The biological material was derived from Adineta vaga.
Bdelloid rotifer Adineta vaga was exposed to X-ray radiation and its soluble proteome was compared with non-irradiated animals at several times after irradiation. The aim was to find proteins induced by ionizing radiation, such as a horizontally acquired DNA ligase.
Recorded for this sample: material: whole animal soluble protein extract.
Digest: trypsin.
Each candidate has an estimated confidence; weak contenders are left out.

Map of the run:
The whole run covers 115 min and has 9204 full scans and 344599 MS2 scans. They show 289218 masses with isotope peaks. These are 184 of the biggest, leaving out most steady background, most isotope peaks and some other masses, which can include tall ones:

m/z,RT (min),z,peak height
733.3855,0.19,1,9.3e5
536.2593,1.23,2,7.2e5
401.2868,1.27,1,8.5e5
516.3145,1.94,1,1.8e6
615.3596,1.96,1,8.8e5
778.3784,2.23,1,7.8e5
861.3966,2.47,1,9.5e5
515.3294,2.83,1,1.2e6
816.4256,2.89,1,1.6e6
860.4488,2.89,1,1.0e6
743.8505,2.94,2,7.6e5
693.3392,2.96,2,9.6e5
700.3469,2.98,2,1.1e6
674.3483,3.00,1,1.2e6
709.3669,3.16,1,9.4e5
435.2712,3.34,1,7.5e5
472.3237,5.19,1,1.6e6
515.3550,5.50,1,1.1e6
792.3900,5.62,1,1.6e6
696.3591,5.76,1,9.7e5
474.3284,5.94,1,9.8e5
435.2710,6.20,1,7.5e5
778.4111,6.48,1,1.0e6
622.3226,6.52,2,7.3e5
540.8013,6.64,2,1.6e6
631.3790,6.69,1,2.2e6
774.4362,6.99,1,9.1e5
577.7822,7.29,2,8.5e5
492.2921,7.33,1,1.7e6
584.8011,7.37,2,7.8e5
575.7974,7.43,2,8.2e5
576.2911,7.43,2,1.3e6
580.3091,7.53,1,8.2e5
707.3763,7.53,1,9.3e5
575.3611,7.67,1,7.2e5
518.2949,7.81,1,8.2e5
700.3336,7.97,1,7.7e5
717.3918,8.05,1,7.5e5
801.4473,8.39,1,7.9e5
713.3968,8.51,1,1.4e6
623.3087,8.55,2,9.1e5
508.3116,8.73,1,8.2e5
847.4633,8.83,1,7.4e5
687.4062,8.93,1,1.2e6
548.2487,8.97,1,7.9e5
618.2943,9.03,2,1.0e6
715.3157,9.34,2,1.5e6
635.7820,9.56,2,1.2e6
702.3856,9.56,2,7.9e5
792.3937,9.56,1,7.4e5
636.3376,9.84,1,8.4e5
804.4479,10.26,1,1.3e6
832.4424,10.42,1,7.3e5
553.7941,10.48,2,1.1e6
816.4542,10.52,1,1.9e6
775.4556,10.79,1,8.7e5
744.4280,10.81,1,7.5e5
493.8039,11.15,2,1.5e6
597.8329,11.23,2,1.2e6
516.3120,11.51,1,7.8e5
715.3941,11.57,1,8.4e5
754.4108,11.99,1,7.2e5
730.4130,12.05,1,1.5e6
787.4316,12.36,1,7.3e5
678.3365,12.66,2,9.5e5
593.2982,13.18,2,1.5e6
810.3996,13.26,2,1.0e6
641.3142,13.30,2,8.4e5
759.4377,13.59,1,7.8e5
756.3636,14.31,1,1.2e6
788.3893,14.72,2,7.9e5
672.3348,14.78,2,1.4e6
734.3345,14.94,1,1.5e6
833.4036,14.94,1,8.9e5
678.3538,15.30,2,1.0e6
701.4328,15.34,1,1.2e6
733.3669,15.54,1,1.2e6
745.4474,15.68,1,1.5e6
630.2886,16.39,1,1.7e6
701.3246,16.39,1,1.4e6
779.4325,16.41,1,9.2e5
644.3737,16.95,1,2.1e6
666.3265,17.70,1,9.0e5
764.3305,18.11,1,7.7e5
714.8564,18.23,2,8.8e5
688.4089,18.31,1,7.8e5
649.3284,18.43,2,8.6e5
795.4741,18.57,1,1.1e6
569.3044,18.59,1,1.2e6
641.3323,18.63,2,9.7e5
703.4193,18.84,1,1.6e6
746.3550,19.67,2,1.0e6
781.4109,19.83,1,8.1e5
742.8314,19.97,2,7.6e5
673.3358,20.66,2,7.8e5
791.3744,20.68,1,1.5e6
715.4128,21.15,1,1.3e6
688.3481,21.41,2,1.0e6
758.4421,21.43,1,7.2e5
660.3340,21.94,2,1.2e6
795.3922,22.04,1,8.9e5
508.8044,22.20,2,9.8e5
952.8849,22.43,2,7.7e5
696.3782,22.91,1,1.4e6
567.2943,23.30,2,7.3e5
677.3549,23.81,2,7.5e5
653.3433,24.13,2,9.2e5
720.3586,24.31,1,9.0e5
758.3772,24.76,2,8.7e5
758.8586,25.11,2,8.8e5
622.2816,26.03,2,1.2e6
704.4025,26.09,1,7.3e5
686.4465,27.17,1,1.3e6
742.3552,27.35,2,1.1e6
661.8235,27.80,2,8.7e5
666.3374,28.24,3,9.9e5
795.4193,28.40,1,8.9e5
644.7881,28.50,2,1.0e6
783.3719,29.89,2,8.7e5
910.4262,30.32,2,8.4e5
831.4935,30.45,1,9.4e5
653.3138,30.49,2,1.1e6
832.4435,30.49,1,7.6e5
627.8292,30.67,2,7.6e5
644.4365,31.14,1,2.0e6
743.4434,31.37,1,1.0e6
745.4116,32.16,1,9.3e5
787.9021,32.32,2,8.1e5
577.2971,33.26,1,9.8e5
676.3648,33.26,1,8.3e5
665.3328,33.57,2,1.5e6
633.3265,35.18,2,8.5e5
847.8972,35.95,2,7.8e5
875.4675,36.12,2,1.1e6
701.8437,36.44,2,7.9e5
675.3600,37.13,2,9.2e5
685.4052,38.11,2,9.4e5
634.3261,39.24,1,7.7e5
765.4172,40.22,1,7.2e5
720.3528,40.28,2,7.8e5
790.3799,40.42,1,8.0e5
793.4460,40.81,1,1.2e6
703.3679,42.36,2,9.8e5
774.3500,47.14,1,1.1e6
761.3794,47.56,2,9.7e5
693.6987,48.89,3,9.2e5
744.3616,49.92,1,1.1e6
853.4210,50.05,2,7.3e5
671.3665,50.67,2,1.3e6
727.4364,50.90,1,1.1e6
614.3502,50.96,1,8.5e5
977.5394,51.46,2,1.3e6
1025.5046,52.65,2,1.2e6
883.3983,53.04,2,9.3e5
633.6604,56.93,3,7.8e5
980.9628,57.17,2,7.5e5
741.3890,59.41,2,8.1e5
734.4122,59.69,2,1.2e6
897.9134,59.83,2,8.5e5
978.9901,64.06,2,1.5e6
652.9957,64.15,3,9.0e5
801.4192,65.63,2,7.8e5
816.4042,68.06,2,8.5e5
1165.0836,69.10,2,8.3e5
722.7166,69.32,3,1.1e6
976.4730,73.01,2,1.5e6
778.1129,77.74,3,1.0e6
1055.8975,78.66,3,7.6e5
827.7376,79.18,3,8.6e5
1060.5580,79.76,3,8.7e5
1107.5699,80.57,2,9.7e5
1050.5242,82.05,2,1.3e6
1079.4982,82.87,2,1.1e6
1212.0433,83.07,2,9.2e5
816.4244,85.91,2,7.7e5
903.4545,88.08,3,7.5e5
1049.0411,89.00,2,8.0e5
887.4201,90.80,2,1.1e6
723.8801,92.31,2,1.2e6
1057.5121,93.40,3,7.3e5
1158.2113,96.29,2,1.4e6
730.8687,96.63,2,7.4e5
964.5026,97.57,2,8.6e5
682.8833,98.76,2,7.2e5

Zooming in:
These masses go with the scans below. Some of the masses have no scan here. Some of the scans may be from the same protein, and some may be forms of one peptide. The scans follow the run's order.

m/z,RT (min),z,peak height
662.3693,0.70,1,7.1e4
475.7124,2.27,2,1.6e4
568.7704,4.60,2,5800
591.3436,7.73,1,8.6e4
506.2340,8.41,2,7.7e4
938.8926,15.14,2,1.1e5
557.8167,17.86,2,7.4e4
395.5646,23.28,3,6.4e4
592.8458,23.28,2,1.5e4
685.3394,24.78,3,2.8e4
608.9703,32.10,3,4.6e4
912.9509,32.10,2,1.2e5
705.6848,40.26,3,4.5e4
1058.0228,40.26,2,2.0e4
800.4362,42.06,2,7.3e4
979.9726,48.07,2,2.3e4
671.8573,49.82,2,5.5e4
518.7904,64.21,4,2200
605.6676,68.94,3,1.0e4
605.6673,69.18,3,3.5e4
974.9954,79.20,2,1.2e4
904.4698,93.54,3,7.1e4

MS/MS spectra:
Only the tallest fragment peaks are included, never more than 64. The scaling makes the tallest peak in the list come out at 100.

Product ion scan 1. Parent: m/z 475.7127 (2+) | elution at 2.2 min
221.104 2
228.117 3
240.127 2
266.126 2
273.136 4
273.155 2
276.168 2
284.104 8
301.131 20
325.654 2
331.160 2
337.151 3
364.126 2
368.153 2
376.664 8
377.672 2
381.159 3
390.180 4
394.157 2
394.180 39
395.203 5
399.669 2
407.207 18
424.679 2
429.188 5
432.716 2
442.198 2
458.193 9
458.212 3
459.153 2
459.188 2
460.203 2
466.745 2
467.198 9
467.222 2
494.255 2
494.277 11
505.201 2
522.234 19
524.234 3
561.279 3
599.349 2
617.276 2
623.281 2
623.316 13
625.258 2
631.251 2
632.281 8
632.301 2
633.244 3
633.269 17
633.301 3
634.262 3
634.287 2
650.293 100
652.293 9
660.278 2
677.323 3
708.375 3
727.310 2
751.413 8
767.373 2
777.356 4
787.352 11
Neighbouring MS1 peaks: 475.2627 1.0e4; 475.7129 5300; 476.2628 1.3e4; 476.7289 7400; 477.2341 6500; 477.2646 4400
Candidate: YHQDMTR, firm, 99%
Source protein: non-specific serine/threonine protein kinase (EDS130_LOCUS7710, A0A813X2V2, Adineta ricciae)
Explained peaks: 650.29 -> y5+, 394.18 -> y6++, 301.13 -> b2+, 522.23 -> y4+, 407.21 -> y3+, 633.27 -> y5-NH3+, 787.35 -> y6+, 467.20 -> precursor-NH3++, 632.28 -> y5-H2O+, 429.19 -> b3+, 273.14 -> a2+, 390.18 -> y3-NH3+, 276.17 -> y2+, 266.13 -> int(HQ), 325.65 -> y5++

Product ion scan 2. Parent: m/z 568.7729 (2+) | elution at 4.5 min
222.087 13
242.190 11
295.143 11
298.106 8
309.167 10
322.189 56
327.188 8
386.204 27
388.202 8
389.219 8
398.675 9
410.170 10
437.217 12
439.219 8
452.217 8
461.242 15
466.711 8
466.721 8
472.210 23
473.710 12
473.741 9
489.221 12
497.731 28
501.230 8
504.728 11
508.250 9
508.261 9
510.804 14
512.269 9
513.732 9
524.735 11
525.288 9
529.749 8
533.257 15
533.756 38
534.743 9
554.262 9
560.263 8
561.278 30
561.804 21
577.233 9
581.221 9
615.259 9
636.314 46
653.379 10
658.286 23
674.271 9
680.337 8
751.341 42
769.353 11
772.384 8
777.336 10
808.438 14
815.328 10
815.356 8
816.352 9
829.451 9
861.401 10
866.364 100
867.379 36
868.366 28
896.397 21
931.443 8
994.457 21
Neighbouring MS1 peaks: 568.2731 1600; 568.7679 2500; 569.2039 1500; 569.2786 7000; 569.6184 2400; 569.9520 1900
Candidate: AAKDDQADFR, firm, 99%
Source protein: non-specific serine/threonine protein kinase (EDS130_LOCUS7710, A0A813X2V2, Adineta ricciae)
Explained peaks: 866.36 -> y7+, 322.19 -> y2+, 636.31 -> y5+, 751.34 -> y6+, 497.73 -> y8++, 386.20 -> b4+, 994.46 -> y8+, 533.26 -> y9++, 489.22 -> y8-NH3++, 437.22 -> y3+, 524.74 -> y9-NH3++, 508.25 -> y4+, 560.26 -> precursor-NH3++, 815.36 -> b8+, 501.23 -> b5+

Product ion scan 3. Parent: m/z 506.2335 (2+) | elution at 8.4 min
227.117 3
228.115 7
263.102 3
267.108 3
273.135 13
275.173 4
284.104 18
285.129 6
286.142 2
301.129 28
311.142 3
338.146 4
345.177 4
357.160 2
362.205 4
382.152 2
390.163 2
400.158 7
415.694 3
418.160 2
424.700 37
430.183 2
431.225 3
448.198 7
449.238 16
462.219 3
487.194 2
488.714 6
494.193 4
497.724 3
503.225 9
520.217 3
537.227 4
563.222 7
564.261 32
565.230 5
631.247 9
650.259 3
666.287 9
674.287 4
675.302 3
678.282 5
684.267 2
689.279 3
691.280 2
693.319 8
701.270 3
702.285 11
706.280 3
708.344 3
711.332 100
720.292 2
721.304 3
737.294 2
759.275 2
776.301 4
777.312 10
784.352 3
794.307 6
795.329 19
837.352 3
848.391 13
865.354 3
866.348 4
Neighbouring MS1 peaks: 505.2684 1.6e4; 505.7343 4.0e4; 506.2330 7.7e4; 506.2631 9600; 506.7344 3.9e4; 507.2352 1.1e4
Candidate: YHFDSSGAK, firm, 99%
Source protein: non-specific serine/threonine protein kinase (EDS130_LOCUS7710, A0A813X2V2, Adineta ricciae)
Explained peaks: 711.33 -> y7+, 424.70 -> y8++, 564.26 -> y6+, 301.13 -> b2+, 449.24 -> y5+, 273.14 -> a2+, 848.39 -> y8+, 693.32 -> y7-H2O+, 563.22 -> b4+, 448.20 -> b3+, 794.31 -> b7+, 275.17 -> y3+, 345.18 -> y4-NH3+, 776.30 -> b7-H2O+, 362.21 -> y4+, 431.23 -> y5-H2O+, 837.35 -> a8+, 865.35 -> b8+, 650.26 -> b5+, 497.72 -> precursor-NH3++, 415.69 -> y8-H2O++, 263.10 -> int(FD), 487.19 -> int(HFDS), 737.29 -> b6+, 430.18 -> b3-H2O+

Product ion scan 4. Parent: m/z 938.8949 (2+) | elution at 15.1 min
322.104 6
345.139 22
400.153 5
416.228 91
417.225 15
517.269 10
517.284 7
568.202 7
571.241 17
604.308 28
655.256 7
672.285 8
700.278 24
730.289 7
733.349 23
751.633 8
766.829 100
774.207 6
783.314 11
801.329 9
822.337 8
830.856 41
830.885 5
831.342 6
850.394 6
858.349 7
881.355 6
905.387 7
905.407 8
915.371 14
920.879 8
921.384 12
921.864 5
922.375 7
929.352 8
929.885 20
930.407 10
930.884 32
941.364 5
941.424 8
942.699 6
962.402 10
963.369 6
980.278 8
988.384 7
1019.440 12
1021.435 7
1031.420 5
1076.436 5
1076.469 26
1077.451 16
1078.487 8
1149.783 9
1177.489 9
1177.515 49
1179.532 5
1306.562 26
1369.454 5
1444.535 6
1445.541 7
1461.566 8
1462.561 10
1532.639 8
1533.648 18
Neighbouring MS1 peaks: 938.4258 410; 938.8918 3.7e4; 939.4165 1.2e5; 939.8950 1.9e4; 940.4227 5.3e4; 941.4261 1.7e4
Candidate: TDQPEETGGGGDESTPGSR, firm, 99%
Source protein: non-specific serine/threonine protein kinase (EDS130_LOCUS7710, A0A813X2V2, Adineta ricciae)
Explained peaks: 766.83 -> y16++, 416.23 -> y4+, 1177.52 -> y13+, 830.86 -> y17++, 604.31 -> y6+, 1306.56 -> y14+, 1076.47 -> y12+, 700.28 -> b6+, 733.35 -> y7+, 345.14 -> b3+, 929.89 -> precursor-H2O++, 571.24 -> b5+, 915.37 -> b9+, 1019.44 -> y11+, 783.31 -> b7-H2O+, 1462.56 -> b15+ isotope, 517.27 -> y5+, 962.40 -> y10+, 801.33 -> b7+, 1532.64 -> y16+, 672.29 -> a6+, 1461.57 -> b15+, 822.34 -> y17-NH3++, 858.35 -> b8+, 1445.54 -> b15-NH3+ isotope, 905.39 -> y9+, 831.34 -> y8-NH3+, 1444.54 -> b15-NH3+

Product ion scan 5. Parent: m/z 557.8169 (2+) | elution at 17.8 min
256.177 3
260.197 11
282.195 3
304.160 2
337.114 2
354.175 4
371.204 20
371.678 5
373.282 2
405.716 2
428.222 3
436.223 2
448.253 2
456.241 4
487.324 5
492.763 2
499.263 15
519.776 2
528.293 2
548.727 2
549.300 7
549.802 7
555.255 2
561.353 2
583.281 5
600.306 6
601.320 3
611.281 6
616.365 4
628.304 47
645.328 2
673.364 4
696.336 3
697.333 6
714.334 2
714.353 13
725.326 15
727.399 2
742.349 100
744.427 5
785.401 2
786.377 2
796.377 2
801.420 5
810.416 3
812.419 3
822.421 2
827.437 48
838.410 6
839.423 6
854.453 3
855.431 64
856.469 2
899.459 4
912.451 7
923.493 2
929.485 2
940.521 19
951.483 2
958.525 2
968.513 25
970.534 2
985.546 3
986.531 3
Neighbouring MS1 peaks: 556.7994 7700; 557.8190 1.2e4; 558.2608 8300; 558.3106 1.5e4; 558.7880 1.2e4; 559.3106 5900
Candidate: RVDQENLLK, firm, 99%
Source protein: non-specific serine/threonine protein kinase (EDS130_LOCUS7710, A0A813X2V2, Adineta ricciae)
Explained peaks: 742.35 -> b6+, 855.43 -> b7+, 827.44 -> a7+, 628.30 -> b5+, 968.51 -> b8+, 371.20 -> b3+, 940.52 -> a8+, 725.33 -> b6-NH3+, 499.26 -> b4+, 714.35 -> a6+, 260.20 -> y2+, 549.80 -> precursor-NH3++ isotope, 549.30 -> precursor-NH3++, 611.28 -> b5-NH3+, 600.31 -> a5+, 838.41 -> b7-NH3+, 487.32 -> y4+, 744.43 -> y6+, 371.68 -> b6++, 616.37 -> y5+, 354.18 -> b3-NH3+, 256.18 -> b2+, 428.22 -> b7++, 373.28 -> y3+, 958.53 -> y8+, 951.48 -> b8-NH3+, 727.40 -> y6-NH3+

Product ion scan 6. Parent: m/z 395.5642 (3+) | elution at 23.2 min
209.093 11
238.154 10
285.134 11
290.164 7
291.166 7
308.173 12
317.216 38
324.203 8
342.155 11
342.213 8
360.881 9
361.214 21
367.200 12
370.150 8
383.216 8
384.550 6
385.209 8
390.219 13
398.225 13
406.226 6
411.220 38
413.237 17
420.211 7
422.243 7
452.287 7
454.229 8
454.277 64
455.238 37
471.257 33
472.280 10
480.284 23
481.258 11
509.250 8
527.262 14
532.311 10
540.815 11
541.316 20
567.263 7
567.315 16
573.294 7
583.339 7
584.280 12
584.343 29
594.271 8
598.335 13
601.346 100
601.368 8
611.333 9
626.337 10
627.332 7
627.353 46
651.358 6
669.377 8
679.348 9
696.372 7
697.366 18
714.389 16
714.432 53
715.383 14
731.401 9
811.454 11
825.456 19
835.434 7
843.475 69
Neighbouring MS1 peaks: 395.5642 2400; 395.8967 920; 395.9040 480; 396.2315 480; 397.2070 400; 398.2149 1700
Candidate: NKVEIFHGLK, firm, 99%
Source protein: non-specific serine/threonine protein kinase (EDS130_LOCUS7710, A0A813X2V2, Adineta ricciae)
Explained peaks: 601.35 -> y5+, 843.48 -> y7+, 454.28 -> y4+, 714.43 -> y6+, 317.22 -> y3+, 455.24 -> int(IFHG), 471.26 -> b4+, 584.34 -> b5+, 825.46 -> y7-H2O+, 413.24 -> y7-H2O++, 567.32 -> b5-NH3+, 714.39 -> b6-NH3+, 527.26 -> int(EIFH), 308.17 -> int(HGL), 285.13 -> int(FH), 342.16 -> int(FHG), 731.40 -> b6+, 324.20 -> b3-H2O+, 342.21 -> b3+, 454.23 -> b4-NH3+, 422.24 -> y7++

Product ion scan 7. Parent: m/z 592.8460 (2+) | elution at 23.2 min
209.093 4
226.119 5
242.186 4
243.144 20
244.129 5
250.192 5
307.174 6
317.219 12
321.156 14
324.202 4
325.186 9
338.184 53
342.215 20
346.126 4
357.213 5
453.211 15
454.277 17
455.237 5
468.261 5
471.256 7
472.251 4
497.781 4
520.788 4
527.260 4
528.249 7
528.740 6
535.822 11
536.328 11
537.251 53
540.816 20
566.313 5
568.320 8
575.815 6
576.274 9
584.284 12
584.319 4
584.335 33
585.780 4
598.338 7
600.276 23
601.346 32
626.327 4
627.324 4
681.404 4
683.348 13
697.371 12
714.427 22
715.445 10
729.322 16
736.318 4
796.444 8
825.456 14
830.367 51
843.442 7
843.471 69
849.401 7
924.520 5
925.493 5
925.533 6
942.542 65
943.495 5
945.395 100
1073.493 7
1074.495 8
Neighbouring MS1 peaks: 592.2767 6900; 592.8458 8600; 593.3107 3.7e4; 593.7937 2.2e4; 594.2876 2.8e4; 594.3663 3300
The same neutral mass as scan 6, at another charge and at about the same time. Shared peaks include that scan's b3+, b4+, b5+, y3+, y4+, y5+, y6+ and y7+.
Candidate: NKVEIFHGLK, firm, 99%
Source protein: non-specific serine/threonine protein kinase (EDS130_LOCUS7710, A0A813X2V2, Adineta ricciae)
Explained peaks: 843.47 -> y7+, 942.54 -> y8+, 584.34 -> b5+, 601.35 -> y5+, 714.43 -> y6+, 243.14 -> b2+, 342.22 -> b3+, 454.28 -> y4+, 825.46 -> y7-H2O+, 317.22 -> y3+, 536.33 -> y9++ isotope, 535.82 -> y9++, 325.19 -> b3-NH3+, 471.26 -> b4+, 357.21 -> int(KVE), 455.24 -> int(IFHG), 924.52 -> y8-H2O+, 925.49 -> b8+, 226.12 -> b2-NH3+, 527.26 -> int(EIFH), 584.32 -> y5-NH3+, 324.20 -> b3-H2O+, 242.19 -> y2-H2O+

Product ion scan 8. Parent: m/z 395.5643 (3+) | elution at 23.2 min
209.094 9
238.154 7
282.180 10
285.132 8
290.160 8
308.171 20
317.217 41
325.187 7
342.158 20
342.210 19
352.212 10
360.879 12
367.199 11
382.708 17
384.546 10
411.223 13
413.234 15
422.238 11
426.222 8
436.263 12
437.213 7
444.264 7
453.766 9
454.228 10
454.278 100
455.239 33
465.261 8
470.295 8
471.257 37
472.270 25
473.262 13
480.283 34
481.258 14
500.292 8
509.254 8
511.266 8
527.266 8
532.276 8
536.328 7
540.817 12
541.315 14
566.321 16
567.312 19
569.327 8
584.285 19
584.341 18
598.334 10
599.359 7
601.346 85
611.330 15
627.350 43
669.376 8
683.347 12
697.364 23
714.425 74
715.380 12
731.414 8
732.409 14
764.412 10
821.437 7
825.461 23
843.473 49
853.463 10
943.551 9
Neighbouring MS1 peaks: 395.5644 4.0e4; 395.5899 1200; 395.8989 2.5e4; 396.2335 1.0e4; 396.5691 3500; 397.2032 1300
Same precursor as scan 6 and at about the same time. Recurring here: that scan's b5+, b6+, y3+, y4+, y5+, y6+, y7+ and y7++.
Candidate: NKVEIFHGLK, firm, 99%
Source protein: non-specific serine/threonine protein kinase (EDS130_LOCUS7710, A0A813X2V2, Adineta ricciae)
Explained peaks: 454.28 -> y4+, 601.35 -> y5+, 714.43 -> y6+, 843.47 -> y7+, 317.22 -> y3+, 471.26 -> b4+, 455.24 -> int(IFHG), 825.46 -> y7-H2O+, 342.16 -> int(FHG), 308.17 -> int(HGL), 342.21 -> b3+, 567.31 -> b5-NH3+, 584.34 -> b5+, 566.32 -> b5-H2O+, 413.23 -> y7-H2O++, 436.26 -> y4-H2O+, 422.24 -> y7++, 454.23 -> b4-NH3+, 731.41 -> b6+, 426.22 -> b7-NH3++, 470.30 -> int(KVEI), 325.19 -> b3-NH3+

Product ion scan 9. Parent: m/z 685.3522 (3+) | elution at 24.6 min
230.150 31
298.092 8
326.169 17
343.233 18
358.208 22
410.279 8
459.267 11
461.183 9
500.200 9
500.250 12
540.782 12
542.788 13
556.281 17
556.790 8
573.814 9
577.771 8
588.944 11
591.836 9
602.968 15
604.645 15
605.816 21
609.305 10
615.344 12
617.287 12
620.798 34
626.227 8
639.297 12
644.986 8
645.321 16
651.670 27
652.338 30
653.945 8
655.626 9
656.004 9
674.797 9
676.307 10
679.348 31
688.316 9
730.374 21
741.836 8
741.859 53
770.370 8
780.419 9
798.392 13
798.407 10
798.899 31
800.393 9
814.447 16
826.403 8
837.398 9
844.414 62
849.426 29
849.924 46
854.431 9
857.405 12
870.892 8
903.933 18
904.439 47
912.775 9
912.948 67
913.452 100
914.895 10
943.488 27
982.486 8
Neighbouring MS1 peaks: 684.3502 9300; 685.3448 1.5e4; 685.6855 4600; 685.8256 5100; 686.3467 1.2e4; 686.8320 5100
Candidate: TKQTVLE(me)C(cam)HVNDSNAPVK, fair, 75%
Source protein: non-specific serine/threonine protein kinase (EDS130_LOCUS7710, A0A813X2V2, Adineta ricciae), if the peptide is right
Explained peaks: 913.45 -> y16++ isotope, 912.95 -> y16++, 844.41 -> y8+, 904.44 -> y16-NH3++, 620.80 -> y11++, 679.35 -> precursor-H2O+++, 230.15 -> b2+, 651.67 -> y17+++, 943.49 -> y9+, 358.21 -> b3+, 605.82 -> b10++, 730.37 -> y7+, 343.23 -> y3+, 903.93 -> y16-H2O++, 556.28 -> b9++, 798.39 -> y14++, 540.78 -> y10++, 615.34 -> y6+, 826.40 -> y8-H2O+

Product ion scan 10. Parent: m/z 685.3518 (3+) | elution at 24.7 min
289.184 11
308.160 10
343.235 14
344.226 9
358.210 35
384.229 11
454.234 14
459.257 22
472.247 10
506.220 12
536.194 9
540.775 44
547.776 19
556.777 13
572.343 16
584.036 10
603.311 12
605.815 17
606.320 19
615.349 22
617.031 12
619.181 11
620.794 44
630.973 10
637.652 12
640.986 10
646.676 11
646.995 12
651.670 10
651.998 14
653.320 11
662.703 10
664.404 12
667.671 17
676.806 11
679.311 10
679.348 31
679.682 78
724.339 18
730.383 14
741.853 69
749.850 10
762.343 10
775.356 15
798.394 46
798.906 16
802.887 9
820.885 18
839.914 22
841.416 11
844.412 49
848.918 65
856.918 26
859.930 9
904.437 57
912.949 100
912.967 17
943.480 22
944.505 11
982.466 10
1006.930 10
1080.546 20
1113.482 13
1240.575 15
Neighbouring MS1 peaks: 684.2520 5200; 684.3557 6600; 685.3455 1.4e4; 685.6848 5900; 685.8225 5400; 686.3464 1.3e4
Candidate: not identified

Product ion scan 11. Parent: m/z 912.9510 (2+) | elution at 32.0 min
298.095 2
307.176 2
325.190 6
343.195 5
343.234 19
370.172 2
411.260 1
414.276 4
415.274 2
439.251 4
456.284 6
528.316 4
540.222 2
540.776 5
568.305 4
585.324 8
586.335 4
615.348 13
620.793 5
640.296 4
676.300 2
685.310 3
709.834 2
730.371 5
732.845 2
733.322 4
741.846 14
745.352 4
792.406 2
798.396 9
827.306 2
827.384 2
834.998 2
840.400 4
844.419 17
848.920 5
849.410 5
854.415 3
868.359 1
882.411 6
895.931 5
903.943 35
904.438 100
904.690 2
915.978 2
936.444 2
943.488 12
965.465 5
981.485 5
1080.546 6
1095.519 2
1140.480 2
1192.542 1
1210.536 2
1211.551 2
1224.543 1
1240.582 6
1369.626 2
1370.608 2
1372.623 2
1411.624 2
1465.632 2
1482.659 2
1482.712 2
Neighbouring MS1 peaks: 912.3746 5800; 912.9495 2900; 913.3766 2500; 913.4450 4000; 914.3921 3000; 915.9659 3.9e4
Candidate: no confident match

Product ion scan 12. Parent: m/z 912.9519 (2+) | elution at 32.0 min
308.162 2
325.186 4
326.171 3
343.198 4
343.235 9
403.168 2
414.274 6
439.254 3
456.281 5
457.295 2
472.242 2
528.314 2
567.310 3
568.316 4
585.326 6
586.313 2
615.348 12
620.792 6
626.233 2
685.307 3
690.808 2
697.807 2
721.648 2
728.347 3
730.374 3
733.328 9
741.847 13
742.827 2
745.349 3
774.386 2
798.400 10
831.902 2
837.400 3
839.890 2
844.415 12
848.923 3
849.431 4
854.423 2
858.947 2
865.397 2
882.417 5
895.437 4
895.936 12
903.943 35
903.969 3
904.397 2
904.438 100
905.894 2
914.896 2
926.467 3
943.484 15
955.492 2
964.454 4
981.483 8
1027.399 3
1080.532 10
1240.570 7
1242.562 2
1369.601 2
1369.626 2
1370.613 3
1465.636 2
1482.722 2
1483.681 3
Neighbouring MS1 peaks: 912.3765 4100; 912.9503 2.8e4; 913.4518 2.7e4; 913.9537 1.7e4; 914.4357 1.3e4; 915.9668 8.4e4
Candidate: none found

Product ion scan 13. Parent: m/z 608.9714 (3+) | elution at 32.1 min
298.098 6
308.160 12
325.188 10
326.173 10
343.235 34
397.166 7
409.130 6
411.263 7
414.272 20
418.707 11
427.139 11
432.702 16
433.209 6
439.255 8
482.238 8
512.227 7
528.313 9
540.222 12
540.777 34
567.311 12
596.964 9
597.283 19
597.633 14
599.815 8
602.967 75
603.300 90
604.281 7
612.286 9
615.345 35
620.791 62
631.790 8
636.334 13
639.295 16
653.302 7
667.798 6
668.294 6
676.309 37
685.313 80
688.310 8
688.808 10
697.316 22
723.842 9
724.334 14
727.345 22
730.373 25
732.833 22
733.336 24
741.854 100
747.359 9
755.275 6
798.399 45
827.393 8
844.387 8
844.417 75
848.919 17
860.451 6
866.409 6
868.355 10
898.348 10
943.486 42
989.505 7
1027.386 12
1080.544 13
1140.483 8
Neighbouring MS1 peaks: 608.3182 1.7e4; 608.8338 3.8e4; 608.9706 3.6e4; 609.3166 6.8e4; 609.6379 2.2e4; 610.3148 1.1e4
Candidate: unknown

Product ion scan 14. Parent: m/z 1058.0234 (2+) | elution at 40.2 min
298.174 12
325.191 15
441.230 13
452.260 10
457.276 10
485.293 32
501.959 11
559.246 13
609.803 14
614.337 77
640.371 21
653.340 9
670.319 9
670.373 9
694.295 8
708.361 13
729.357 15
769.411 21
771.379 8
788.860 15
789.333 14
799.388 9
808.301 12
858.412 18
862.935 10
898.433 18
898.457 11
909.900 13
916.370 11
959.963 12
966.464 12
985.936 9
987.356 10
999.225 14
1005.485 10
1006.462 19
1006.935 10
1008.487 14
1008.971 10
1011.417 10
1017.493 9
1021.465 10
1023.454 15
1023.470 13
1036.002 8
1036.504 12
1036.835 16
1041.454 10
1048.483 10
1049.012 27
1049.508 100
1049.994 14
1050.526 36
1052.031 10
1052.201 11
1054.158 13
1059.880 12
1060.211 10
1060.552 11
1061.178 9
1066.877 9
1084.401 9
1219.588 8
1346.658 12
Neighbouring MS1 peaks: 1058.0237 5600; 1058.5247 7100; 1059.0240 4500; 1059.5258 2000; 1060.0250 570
Candidate: VPTIQTEEPVYEDEGPRR, firm, 99%
Source protein: non-specific serine/threonine protein kinase (EDS130_LOCUS7710, A0A813X2V2, Adineta ricciae)
Explained peaks: 1049.51 -> precursor-NH3++, 614.34 -> y5+, 485.29 -> y4+, 1049.01 -> precursor-H2O++, 640.37 -> b6+, 769.41 -> b7+, 858.41 -> y7+, 788.86 -> y13++, 729.36 -> y6+, 1008.49 -> y17++, 1346.66 -> y11+, 298.17 -> b3+, 959.96 -> y16++, 898.46 -> b8+, 1021.47 -> y8+

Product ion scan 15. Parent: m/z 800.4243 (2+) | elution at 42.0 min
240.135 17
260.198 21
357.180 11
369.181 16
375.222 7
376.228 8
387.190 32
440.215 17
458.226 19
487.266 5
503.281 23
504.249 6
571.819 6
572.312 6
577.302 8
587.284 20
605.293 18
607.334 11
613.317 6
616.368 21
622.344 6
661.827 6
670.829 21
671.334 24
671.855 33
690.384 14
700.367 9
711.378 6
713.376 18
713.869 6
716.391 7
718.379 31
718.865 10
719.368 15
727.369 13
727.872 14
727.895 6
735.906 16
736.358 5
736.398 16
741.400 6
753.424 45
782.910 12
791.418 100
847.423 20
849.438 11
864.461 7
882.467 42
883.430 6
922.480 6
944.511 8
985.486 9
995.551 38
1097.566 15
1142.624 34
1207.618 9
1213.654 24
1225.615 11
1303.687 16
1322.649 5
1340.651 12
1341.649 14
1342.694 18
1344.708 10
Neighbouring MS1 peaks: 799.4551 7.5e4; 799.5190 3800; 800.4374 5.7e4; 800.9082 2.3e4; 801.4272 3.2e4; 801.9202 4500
Candidate: no confident match

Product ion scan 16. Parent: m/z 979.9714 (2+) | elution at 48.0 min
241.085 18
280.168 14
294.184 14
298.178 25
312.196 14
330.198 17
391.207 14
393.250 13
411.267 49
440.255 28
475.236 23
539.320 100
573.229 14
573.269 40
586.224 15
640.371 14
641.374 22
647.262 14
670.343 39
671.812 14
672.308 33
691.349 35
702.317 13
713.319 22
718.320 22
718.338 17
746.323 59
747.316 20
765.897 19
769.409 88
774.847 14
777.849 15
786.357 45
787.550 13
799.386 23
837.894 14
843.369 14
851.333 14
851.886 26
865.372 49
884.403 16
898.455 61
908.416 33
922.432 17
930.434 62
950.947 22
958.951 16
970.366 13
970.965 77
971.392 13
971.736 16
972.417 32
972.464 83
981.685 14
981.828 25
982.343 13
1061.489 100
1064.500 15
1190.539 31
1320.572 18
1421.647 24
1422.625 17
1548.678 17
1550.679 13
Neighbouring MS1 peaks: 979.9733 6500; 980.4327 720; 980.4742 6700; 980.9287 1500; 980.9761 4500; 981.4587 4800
Against scan 14, this peptide measures about 156.10 Da lighter. Shared peaks include that scan's b3+, b6+, b7+ and b8+. Shifted by that mass, divided by the ion's charge: scan 14's y7+ to 702.32 (y6+ here), y8+ to 865.37 (y7+ here), y11+ to 1190.54 (y10+ here), y17++ to 930.43 (y16++ here).
Candidate: VPTIQTEEPVYEDEGPR, firm, 99%
Source protein: non-specific serine/threonine protein kinase (EDS130_LOCUS7710, A0A813X2V2, Adineta ricciae)
Explained peaks: 1061.49 -> y9+, 539.32 -> b5+, 769.41 -> b7+, 970.97 -> precursor-H2O++, 930.43 -> y16++, 898.46 -> b8+, 865.37 -> y7+, 411.27 -> b4+, 573.27 -> y5+, 670.34 -> int(PTIQTE), 1190.54 -> y10+, 440.26 -> int(PTIQ), 298.18 -> b3+, 1548.68 -> y13+, 640.37 -> b6+, 774.85 -> y13++, 280.17 -> b3-H2O+, 393.25 -> b4-H2O+, 702.32 -> y6+

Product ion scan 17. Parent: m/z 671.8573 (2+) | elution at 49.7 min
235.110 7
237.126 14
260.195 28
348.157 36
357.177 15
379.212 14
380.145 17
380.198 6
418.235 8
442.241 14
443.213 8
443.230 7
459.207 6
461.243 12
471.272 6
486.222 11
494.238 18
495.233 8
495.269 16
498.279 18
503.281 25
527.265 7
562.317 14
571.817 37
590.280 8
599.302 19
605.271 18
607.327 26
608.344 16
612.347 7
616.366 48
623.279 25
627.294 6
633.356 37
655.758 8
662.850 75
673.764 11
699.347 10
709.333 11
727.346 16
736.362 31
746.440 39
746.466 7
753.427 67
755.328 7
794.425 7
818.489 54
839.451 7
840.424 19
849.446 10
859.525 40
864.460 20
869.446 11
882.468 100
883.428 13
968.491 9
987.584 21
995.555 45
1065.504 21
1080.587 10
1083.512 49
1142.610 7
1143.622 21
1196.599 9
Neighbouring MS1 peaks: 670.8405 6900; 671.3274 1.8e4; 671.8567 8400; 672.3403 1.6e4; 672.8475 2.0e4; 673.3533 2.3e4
Candidate: no reliable match

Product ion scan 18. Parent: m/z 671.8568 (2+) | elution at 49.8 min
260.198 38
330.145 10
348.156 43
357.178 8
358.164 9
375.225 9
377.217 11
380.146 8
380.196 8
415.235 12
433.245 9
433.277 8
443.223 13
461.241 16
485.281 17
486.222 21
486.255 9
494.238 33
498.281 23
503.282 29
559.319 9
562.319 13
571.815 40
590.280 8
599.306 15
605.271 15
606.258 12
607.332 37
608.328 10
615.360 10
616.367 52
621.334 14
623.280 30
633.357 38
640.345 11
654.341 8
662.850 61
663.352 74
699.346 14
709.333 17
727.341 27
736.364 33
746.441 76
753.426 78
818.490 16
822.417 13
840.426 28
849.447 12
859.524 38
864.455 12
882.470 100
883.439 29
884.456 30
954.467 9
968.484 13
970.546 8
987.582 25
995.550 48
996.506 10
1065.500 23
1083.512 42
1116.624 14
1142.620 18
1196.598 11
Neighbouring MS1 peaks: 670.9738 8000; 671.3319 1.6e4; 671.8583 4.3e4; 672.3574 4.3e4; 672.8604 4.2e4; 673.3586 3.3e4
Candidate: unknown

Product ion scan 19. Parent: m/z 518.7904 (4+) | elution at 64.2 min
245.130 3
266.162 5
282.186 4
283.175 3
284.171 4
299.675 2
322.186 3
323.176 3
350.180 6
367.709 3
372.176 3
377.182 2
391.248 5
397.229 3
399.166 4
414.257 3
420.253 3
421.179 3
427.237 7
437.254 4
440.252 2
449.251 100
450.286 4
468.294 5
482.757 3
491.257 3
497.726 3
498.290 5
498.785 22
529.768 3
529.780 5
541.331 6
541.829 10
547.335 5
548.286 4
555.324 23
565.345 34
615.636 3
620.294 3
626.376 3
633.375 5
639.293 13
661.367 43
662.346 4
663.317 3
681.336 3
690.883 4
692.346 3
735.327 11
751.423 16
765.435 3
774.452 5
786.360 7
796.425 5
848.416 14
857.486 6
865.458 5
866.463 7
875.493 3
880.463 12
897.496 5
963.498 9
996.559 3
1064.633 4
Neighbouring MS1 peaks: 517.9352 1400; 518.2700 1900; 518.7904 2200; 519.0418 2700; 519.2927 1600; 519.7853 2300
Candidate: TRRPSLADVIPDWPALHK, firm, 99%
Source protein: non-specific serine/threonine protein kinase (EDS130_LOCUS7710, A0A813X2V2, Adineta ricciae)
Explained peaks: 449.25 -> b8++, 661.37 -> b12++, 565.35 -> y5+, 555.32 -> b10++, 498.79 -> b9++, 751.42 -> y6+, 880.46 -> b8-NH3+, 963.50 -> y8+, 866.46 -> y7+, 266.16 -> y2-H2O+, 897.50 -> b8+, 468.29 -> y4+, 284.17 -> y2+, 399.17 -> int(PDW), 414.26 -> b3+, 322.19 -> int(ALH), 996.56 -> b9+, 765.44 -> b7-NH3+, 283.18 -> y5++, 397.23 -> b3-NH3+, 367.71 -> y6-NH3++, 299.68 -> b5++

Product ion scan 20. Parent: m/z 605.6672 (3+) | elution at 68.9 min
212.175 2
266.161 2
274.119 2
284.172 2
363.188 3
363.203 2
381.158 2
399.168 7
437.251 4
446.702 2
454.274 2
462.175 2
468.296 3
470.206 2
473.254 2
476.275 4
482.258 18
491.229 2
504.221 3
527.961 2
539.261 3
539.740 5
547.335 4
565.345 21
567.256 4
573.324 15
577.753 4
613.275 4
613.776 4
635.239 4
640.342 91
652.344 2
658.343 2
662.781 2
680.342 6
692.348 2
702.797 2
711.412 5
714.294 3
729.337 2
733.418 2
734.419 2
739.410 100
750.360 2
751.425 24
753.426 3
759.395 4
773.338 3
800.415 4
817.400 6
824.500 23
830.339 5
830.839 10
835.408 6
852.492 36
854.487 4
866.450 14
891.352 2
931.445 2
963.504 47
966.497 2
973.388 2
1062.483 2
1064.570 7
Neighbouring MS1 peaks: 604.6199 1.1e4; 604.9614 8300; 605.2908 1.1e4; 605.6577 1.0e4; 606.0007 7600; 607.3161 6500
Relative to scan 19, the neutral mass is about 257.15 Da lighter. Recurring here: that scan's y2+, y4+, y5+, y6+, y7+ and y8+. Moved by the same mass: that scan's b8+ to 640.34 (b6+ here), b9+ to 739.41 (b7+ here).
Candidate: RPSLADVIPDWPALHK, firm, 99%
Source protein: non-specific serine/threonine protein kinase (EDS130_LOCUS7710, A0A813X2V2, Adineta ricciae)
Explained peaks: 739.41 -> b7+, 640.34 -> b6+, 963.50 -> y8+, 852.49 -> b8+, 751.43 -> y6+, 824.50 -> a8+, 565.35 -> y5+, 482.26 -> y8++, 866.45 -> y7+, 1064.57 -> b10+, 399.17 -> int(PDW), 680.34 -> int(PDWPAL), 711.41 -> a7+, 567.26 -> int(PDWPA), 437.25 -> b4-NH3+, 468.30 -> y4+, 473.25 -> y8-H2O++, 470.21 -> int(DWPA), 266.16 -> y2-H2O+, 284.17 -> y2+, 454.27 -> b4+

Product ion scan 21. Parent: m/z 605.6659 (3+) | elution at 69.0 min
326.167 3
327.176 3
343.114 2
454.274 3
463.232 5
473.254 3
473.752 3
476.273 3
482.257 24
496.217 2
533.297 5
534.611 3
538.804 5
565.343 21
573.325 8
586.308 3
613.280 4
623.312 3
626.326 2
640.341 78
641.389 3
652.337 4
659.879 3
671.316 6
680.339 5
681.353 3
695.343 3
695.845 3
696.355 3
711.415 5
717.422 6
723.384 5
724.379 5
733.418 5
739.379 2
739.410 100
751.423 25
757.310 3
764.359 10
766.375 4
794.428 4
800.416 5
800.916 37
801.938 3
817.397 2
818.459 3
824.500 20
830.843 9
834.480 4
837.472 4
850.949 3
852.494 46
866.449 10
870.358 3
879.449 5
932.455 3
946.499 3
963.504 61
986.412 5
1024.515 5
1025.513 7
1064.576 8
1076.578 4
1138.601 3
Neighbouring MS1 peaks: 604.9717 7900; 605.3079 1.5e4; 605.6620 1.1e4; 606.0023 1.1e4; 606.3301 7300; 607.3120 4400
Same precursor as scan 20 and at about the same time. Recurring here: scan 20's b7+, b8+, b10+, y5+, y6+, y7+, y8+ and y8++.
Candidate: RPSLADVIPDWPALHK, good, 90%
Source protein: non-specific serine/threonine protein kinase (EDS130_LOCUS7710, A0A813X2V2, Adineta ricciae)
Explained peaks: 739.41 -> b7+, 640.34 -> b6+, 963.50 -> y8+, 852.49 -> b8+, 751.42 -> y6+, 482.26 -> y8++, 565.34 -> y5+, 824.50 -> a8+, 866.45 -> y7+, 1064.58 -> b10+, 711.42 -> a7+, 538.80 -> y9++, 680.34 -> int(PDWPAL), 1076.58 -> y9+, 834.48 -> b8-H2O+, 681.35 -> y12++, 454.27 -> b4+, 623.31 -> b6-NH3+, 473.75 -> y8-NH3++, 473.25 -> y8-H2O++, 496.22 -> int(PDWP)

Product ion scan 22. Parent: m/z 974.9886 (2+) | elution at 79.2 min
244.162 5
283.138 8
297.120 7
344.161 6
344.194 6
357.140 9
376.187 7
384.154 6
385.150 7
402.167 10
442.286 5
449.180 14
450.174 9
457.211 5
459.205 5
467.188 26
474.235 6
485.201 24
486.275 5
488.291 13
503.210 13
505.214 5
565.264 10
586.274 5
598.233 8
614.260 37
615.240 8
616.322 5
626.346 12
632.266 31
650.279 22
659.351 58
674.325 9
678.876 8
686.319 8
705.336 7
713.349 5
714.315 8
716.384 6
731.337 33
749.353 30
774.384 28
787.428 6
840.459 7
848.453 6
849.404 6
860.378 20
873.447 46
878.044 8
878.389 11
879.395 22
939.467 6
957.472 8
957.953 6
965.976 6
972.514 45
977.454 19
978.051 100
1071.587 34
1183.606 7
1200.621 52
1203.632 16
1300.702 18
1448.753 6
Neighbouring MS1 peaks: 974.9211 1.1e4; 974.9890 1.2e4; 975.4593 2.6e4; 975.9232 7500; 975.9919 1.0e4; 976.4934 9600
Candidate: EGQSTFVEVVVDGNPFPK, firm, 99%
Source protein: non-specific serine/threonine protein kinase (EDS130_LOCUS7710, A0A813X2V2, Adineta ricciae)
Explained peaks: 659.35 -> y6+, 1200.62 -> y11+, 873.45 -> y8+, 972.51 -> y9+, 1071.59 -> y10+, 731.34 -> b7-H2O+, 632.27 -> b6-H2O+, 749.35 -> b7+, 774.38 -> y7+, 485.20 -> b5-H2O+, 650.28 -> b6+, 860.38 -> b8-H2O+, 977.45 -> b9+, 503.21 -> b5+, 488.29 -> y4+, 878.39 -> b8+, 402.17 -> b4+, 376.19 -> int(FVE), 1183.61 -> y11-NH3+, 297.12 -> b3-H2O+, 384.15 -> b4-H2O+, 965.98 -> precursor-H2O++, 244.16 -> y2+

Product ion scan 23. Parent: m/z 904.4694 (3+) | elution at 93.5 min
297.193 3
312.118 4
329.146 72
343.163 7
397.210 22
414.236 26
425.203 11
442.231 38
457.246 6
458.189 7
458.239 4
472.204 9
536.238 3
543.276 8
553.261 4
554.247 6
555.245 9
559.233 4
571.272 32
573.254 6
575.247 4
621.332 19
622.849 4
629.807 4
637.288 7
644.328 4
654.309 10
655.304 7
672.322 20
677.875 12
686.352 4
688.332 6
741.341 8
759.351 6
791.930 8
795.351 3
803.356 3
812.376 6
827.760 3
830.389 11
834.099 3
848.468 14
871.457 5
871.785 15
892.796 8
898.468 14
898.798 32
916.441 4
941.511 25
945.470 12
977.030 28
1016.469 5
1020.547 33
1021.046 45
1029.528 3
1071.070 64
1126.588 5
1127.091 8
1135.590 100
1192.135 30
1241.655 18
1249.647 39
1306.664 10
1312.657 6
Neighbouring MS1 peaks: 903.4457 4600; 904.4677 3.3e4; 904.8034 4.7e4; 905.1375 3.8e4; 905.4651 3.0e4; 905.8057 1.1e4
Candidate: VNDIETSAWLEVIPAKPLYDFYK, firm, 99%
Source protein: non-specific serine/threonine protein kinase (EDS130_LOCUS7710, A0A813X2V2, Adineta ricciae)
Explained peaks: 1135.59 -> y19++, 329.15 -> b3+, 1071.07 -> y18++, 1021.05 -> y17++ isotope, 1249.65 -> y21++, 442.23 -> b4+, 1020.55 -> y17++, 571.27 -> b5+, 898.80 -> precursor-NH3+++, 1192.14 -> y20++, 977.03 -> y16++, 414.24 -> a4+, 941.51 -> y15++, 672.32 -> b6+, 621.33 -> y10++, 1241.66 -> y10+, 898.47 -> precursor-H2O+++, 848.47 -> y14++, 945.47 -> y7+, 677.88 -> y11++, 425.20 -> b4-NH3+, 830.39 -> b8+, 654.31 -> b6-H2O+, 1306.66 -> y22++, 555.25 -> y4-NH3+, 472.20 -> int(NDIE), 543.28 -> a5+, 791.93 -> y13++, 741.34 -> b7-H2O+, 343.16 -> int(NDI), 554.25 -> b5-NH3+, 812.38 -> b8-H2O+, 759.35 -> b7+, 457.25 -> y3+, 1016.47 -> b9+, 1126.59 -> y9-H2O+, 553.26 -> b5-H2O+, 312.12 -> b3-NH3+, 458.24 -> int(SAWL), 644.33 -> a6+, 297.19 -> int(PAK)

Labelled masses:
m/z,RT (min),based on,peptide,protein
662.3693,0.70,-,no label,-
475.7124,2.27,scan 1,YHQDMTR,non-specific serine/threonine protein kinase (A0A813X2V2)
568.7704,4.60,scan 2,AAKDDQADFR,non-specific serine/threonine protein kinase (A0A813X2V2)
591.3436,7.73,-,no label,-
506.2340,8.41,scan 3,YHFDSSGAK,non-specific serine/threonine protein kinase (A0A813X2V2)
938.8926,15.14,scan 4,TDQPEETGGGGDESTPGSR,non-specific serine/threonine protein kinase (A0A813X2V2)
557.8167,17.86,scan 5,RVDQENLLK,non-specific serine/threonine protein kinase (A0A813X2V2)
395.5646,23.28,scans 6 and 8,NKVEIFHGLK,non-specific serine/threonine protein kinase (A0A813X2V2)
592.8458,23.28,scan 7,NKVEIFHGLK,non-specific serine/threonine protein kinase (A0A813X2V2)
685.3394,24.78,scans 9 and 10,TKQTVLE(me)C(cam)HVNDSNAPVK (uncertain),"non-specific serine/threonine protein kinase (A0A813X2V2), if the peptide is right"
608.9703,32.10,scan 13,no label,-
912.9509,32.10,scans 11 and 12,no label,-
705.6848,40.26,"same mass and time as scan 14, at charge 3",VPTIQTEEPVYEDEGPRR,non-specific serine/threonine protein kinase (A0A813X2V2)
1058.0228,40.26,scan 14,VPTIQTEEPVYEDEGPRR,non-specific serine/threonine protein kinase (A0A813X2V2)
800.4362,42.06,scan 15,no label,-
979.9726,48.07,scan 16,VPTIQTEEPVYEDEGPR,non-specific serine/threonine protein kinase (A0A813X2V2)
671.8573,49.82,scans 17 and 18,no label,-
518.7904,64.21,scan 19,TRRPSLADVIPDWPALHK,non-specific serine/threonine protein kinase (A0A813X2V2)
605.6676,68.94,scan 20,RPSLADVIPDWPALHK,non-specific serine/threonine protein kinase (A0A813X2V2)
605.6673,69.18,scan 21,RPSLADVIPDWPALHK,non-specific serine/threonine protein kinase (A0A813X2V2)
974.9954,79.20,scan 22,EGQSTFVEVVVDGNPFPK,non-specific serine/threonine protein kinase (A0A813X2V2)
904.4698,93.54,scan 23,VNDIETSAWLEVIPAKPLYDFYK,non-specific serine/threonine protein kinase (A0A813X2V2)

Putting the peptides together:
- Scans 1, 2, 3, 4, 5, 6, 7, 8, 14, 16, 19, 20, 21, 22 and 23: 12 peptides of non-specific serine/threonine protein kinase (EDS130_LOCUS7710, A0A813X2V2, Adineta ricciae). These scans cover residues 725-742, 799-816, 879-888, 920-938, 952-960, 967-984, 1029-1047, 1067-1089 and 1135-1141 of its 6378 residues. Scan 9 may belong here too.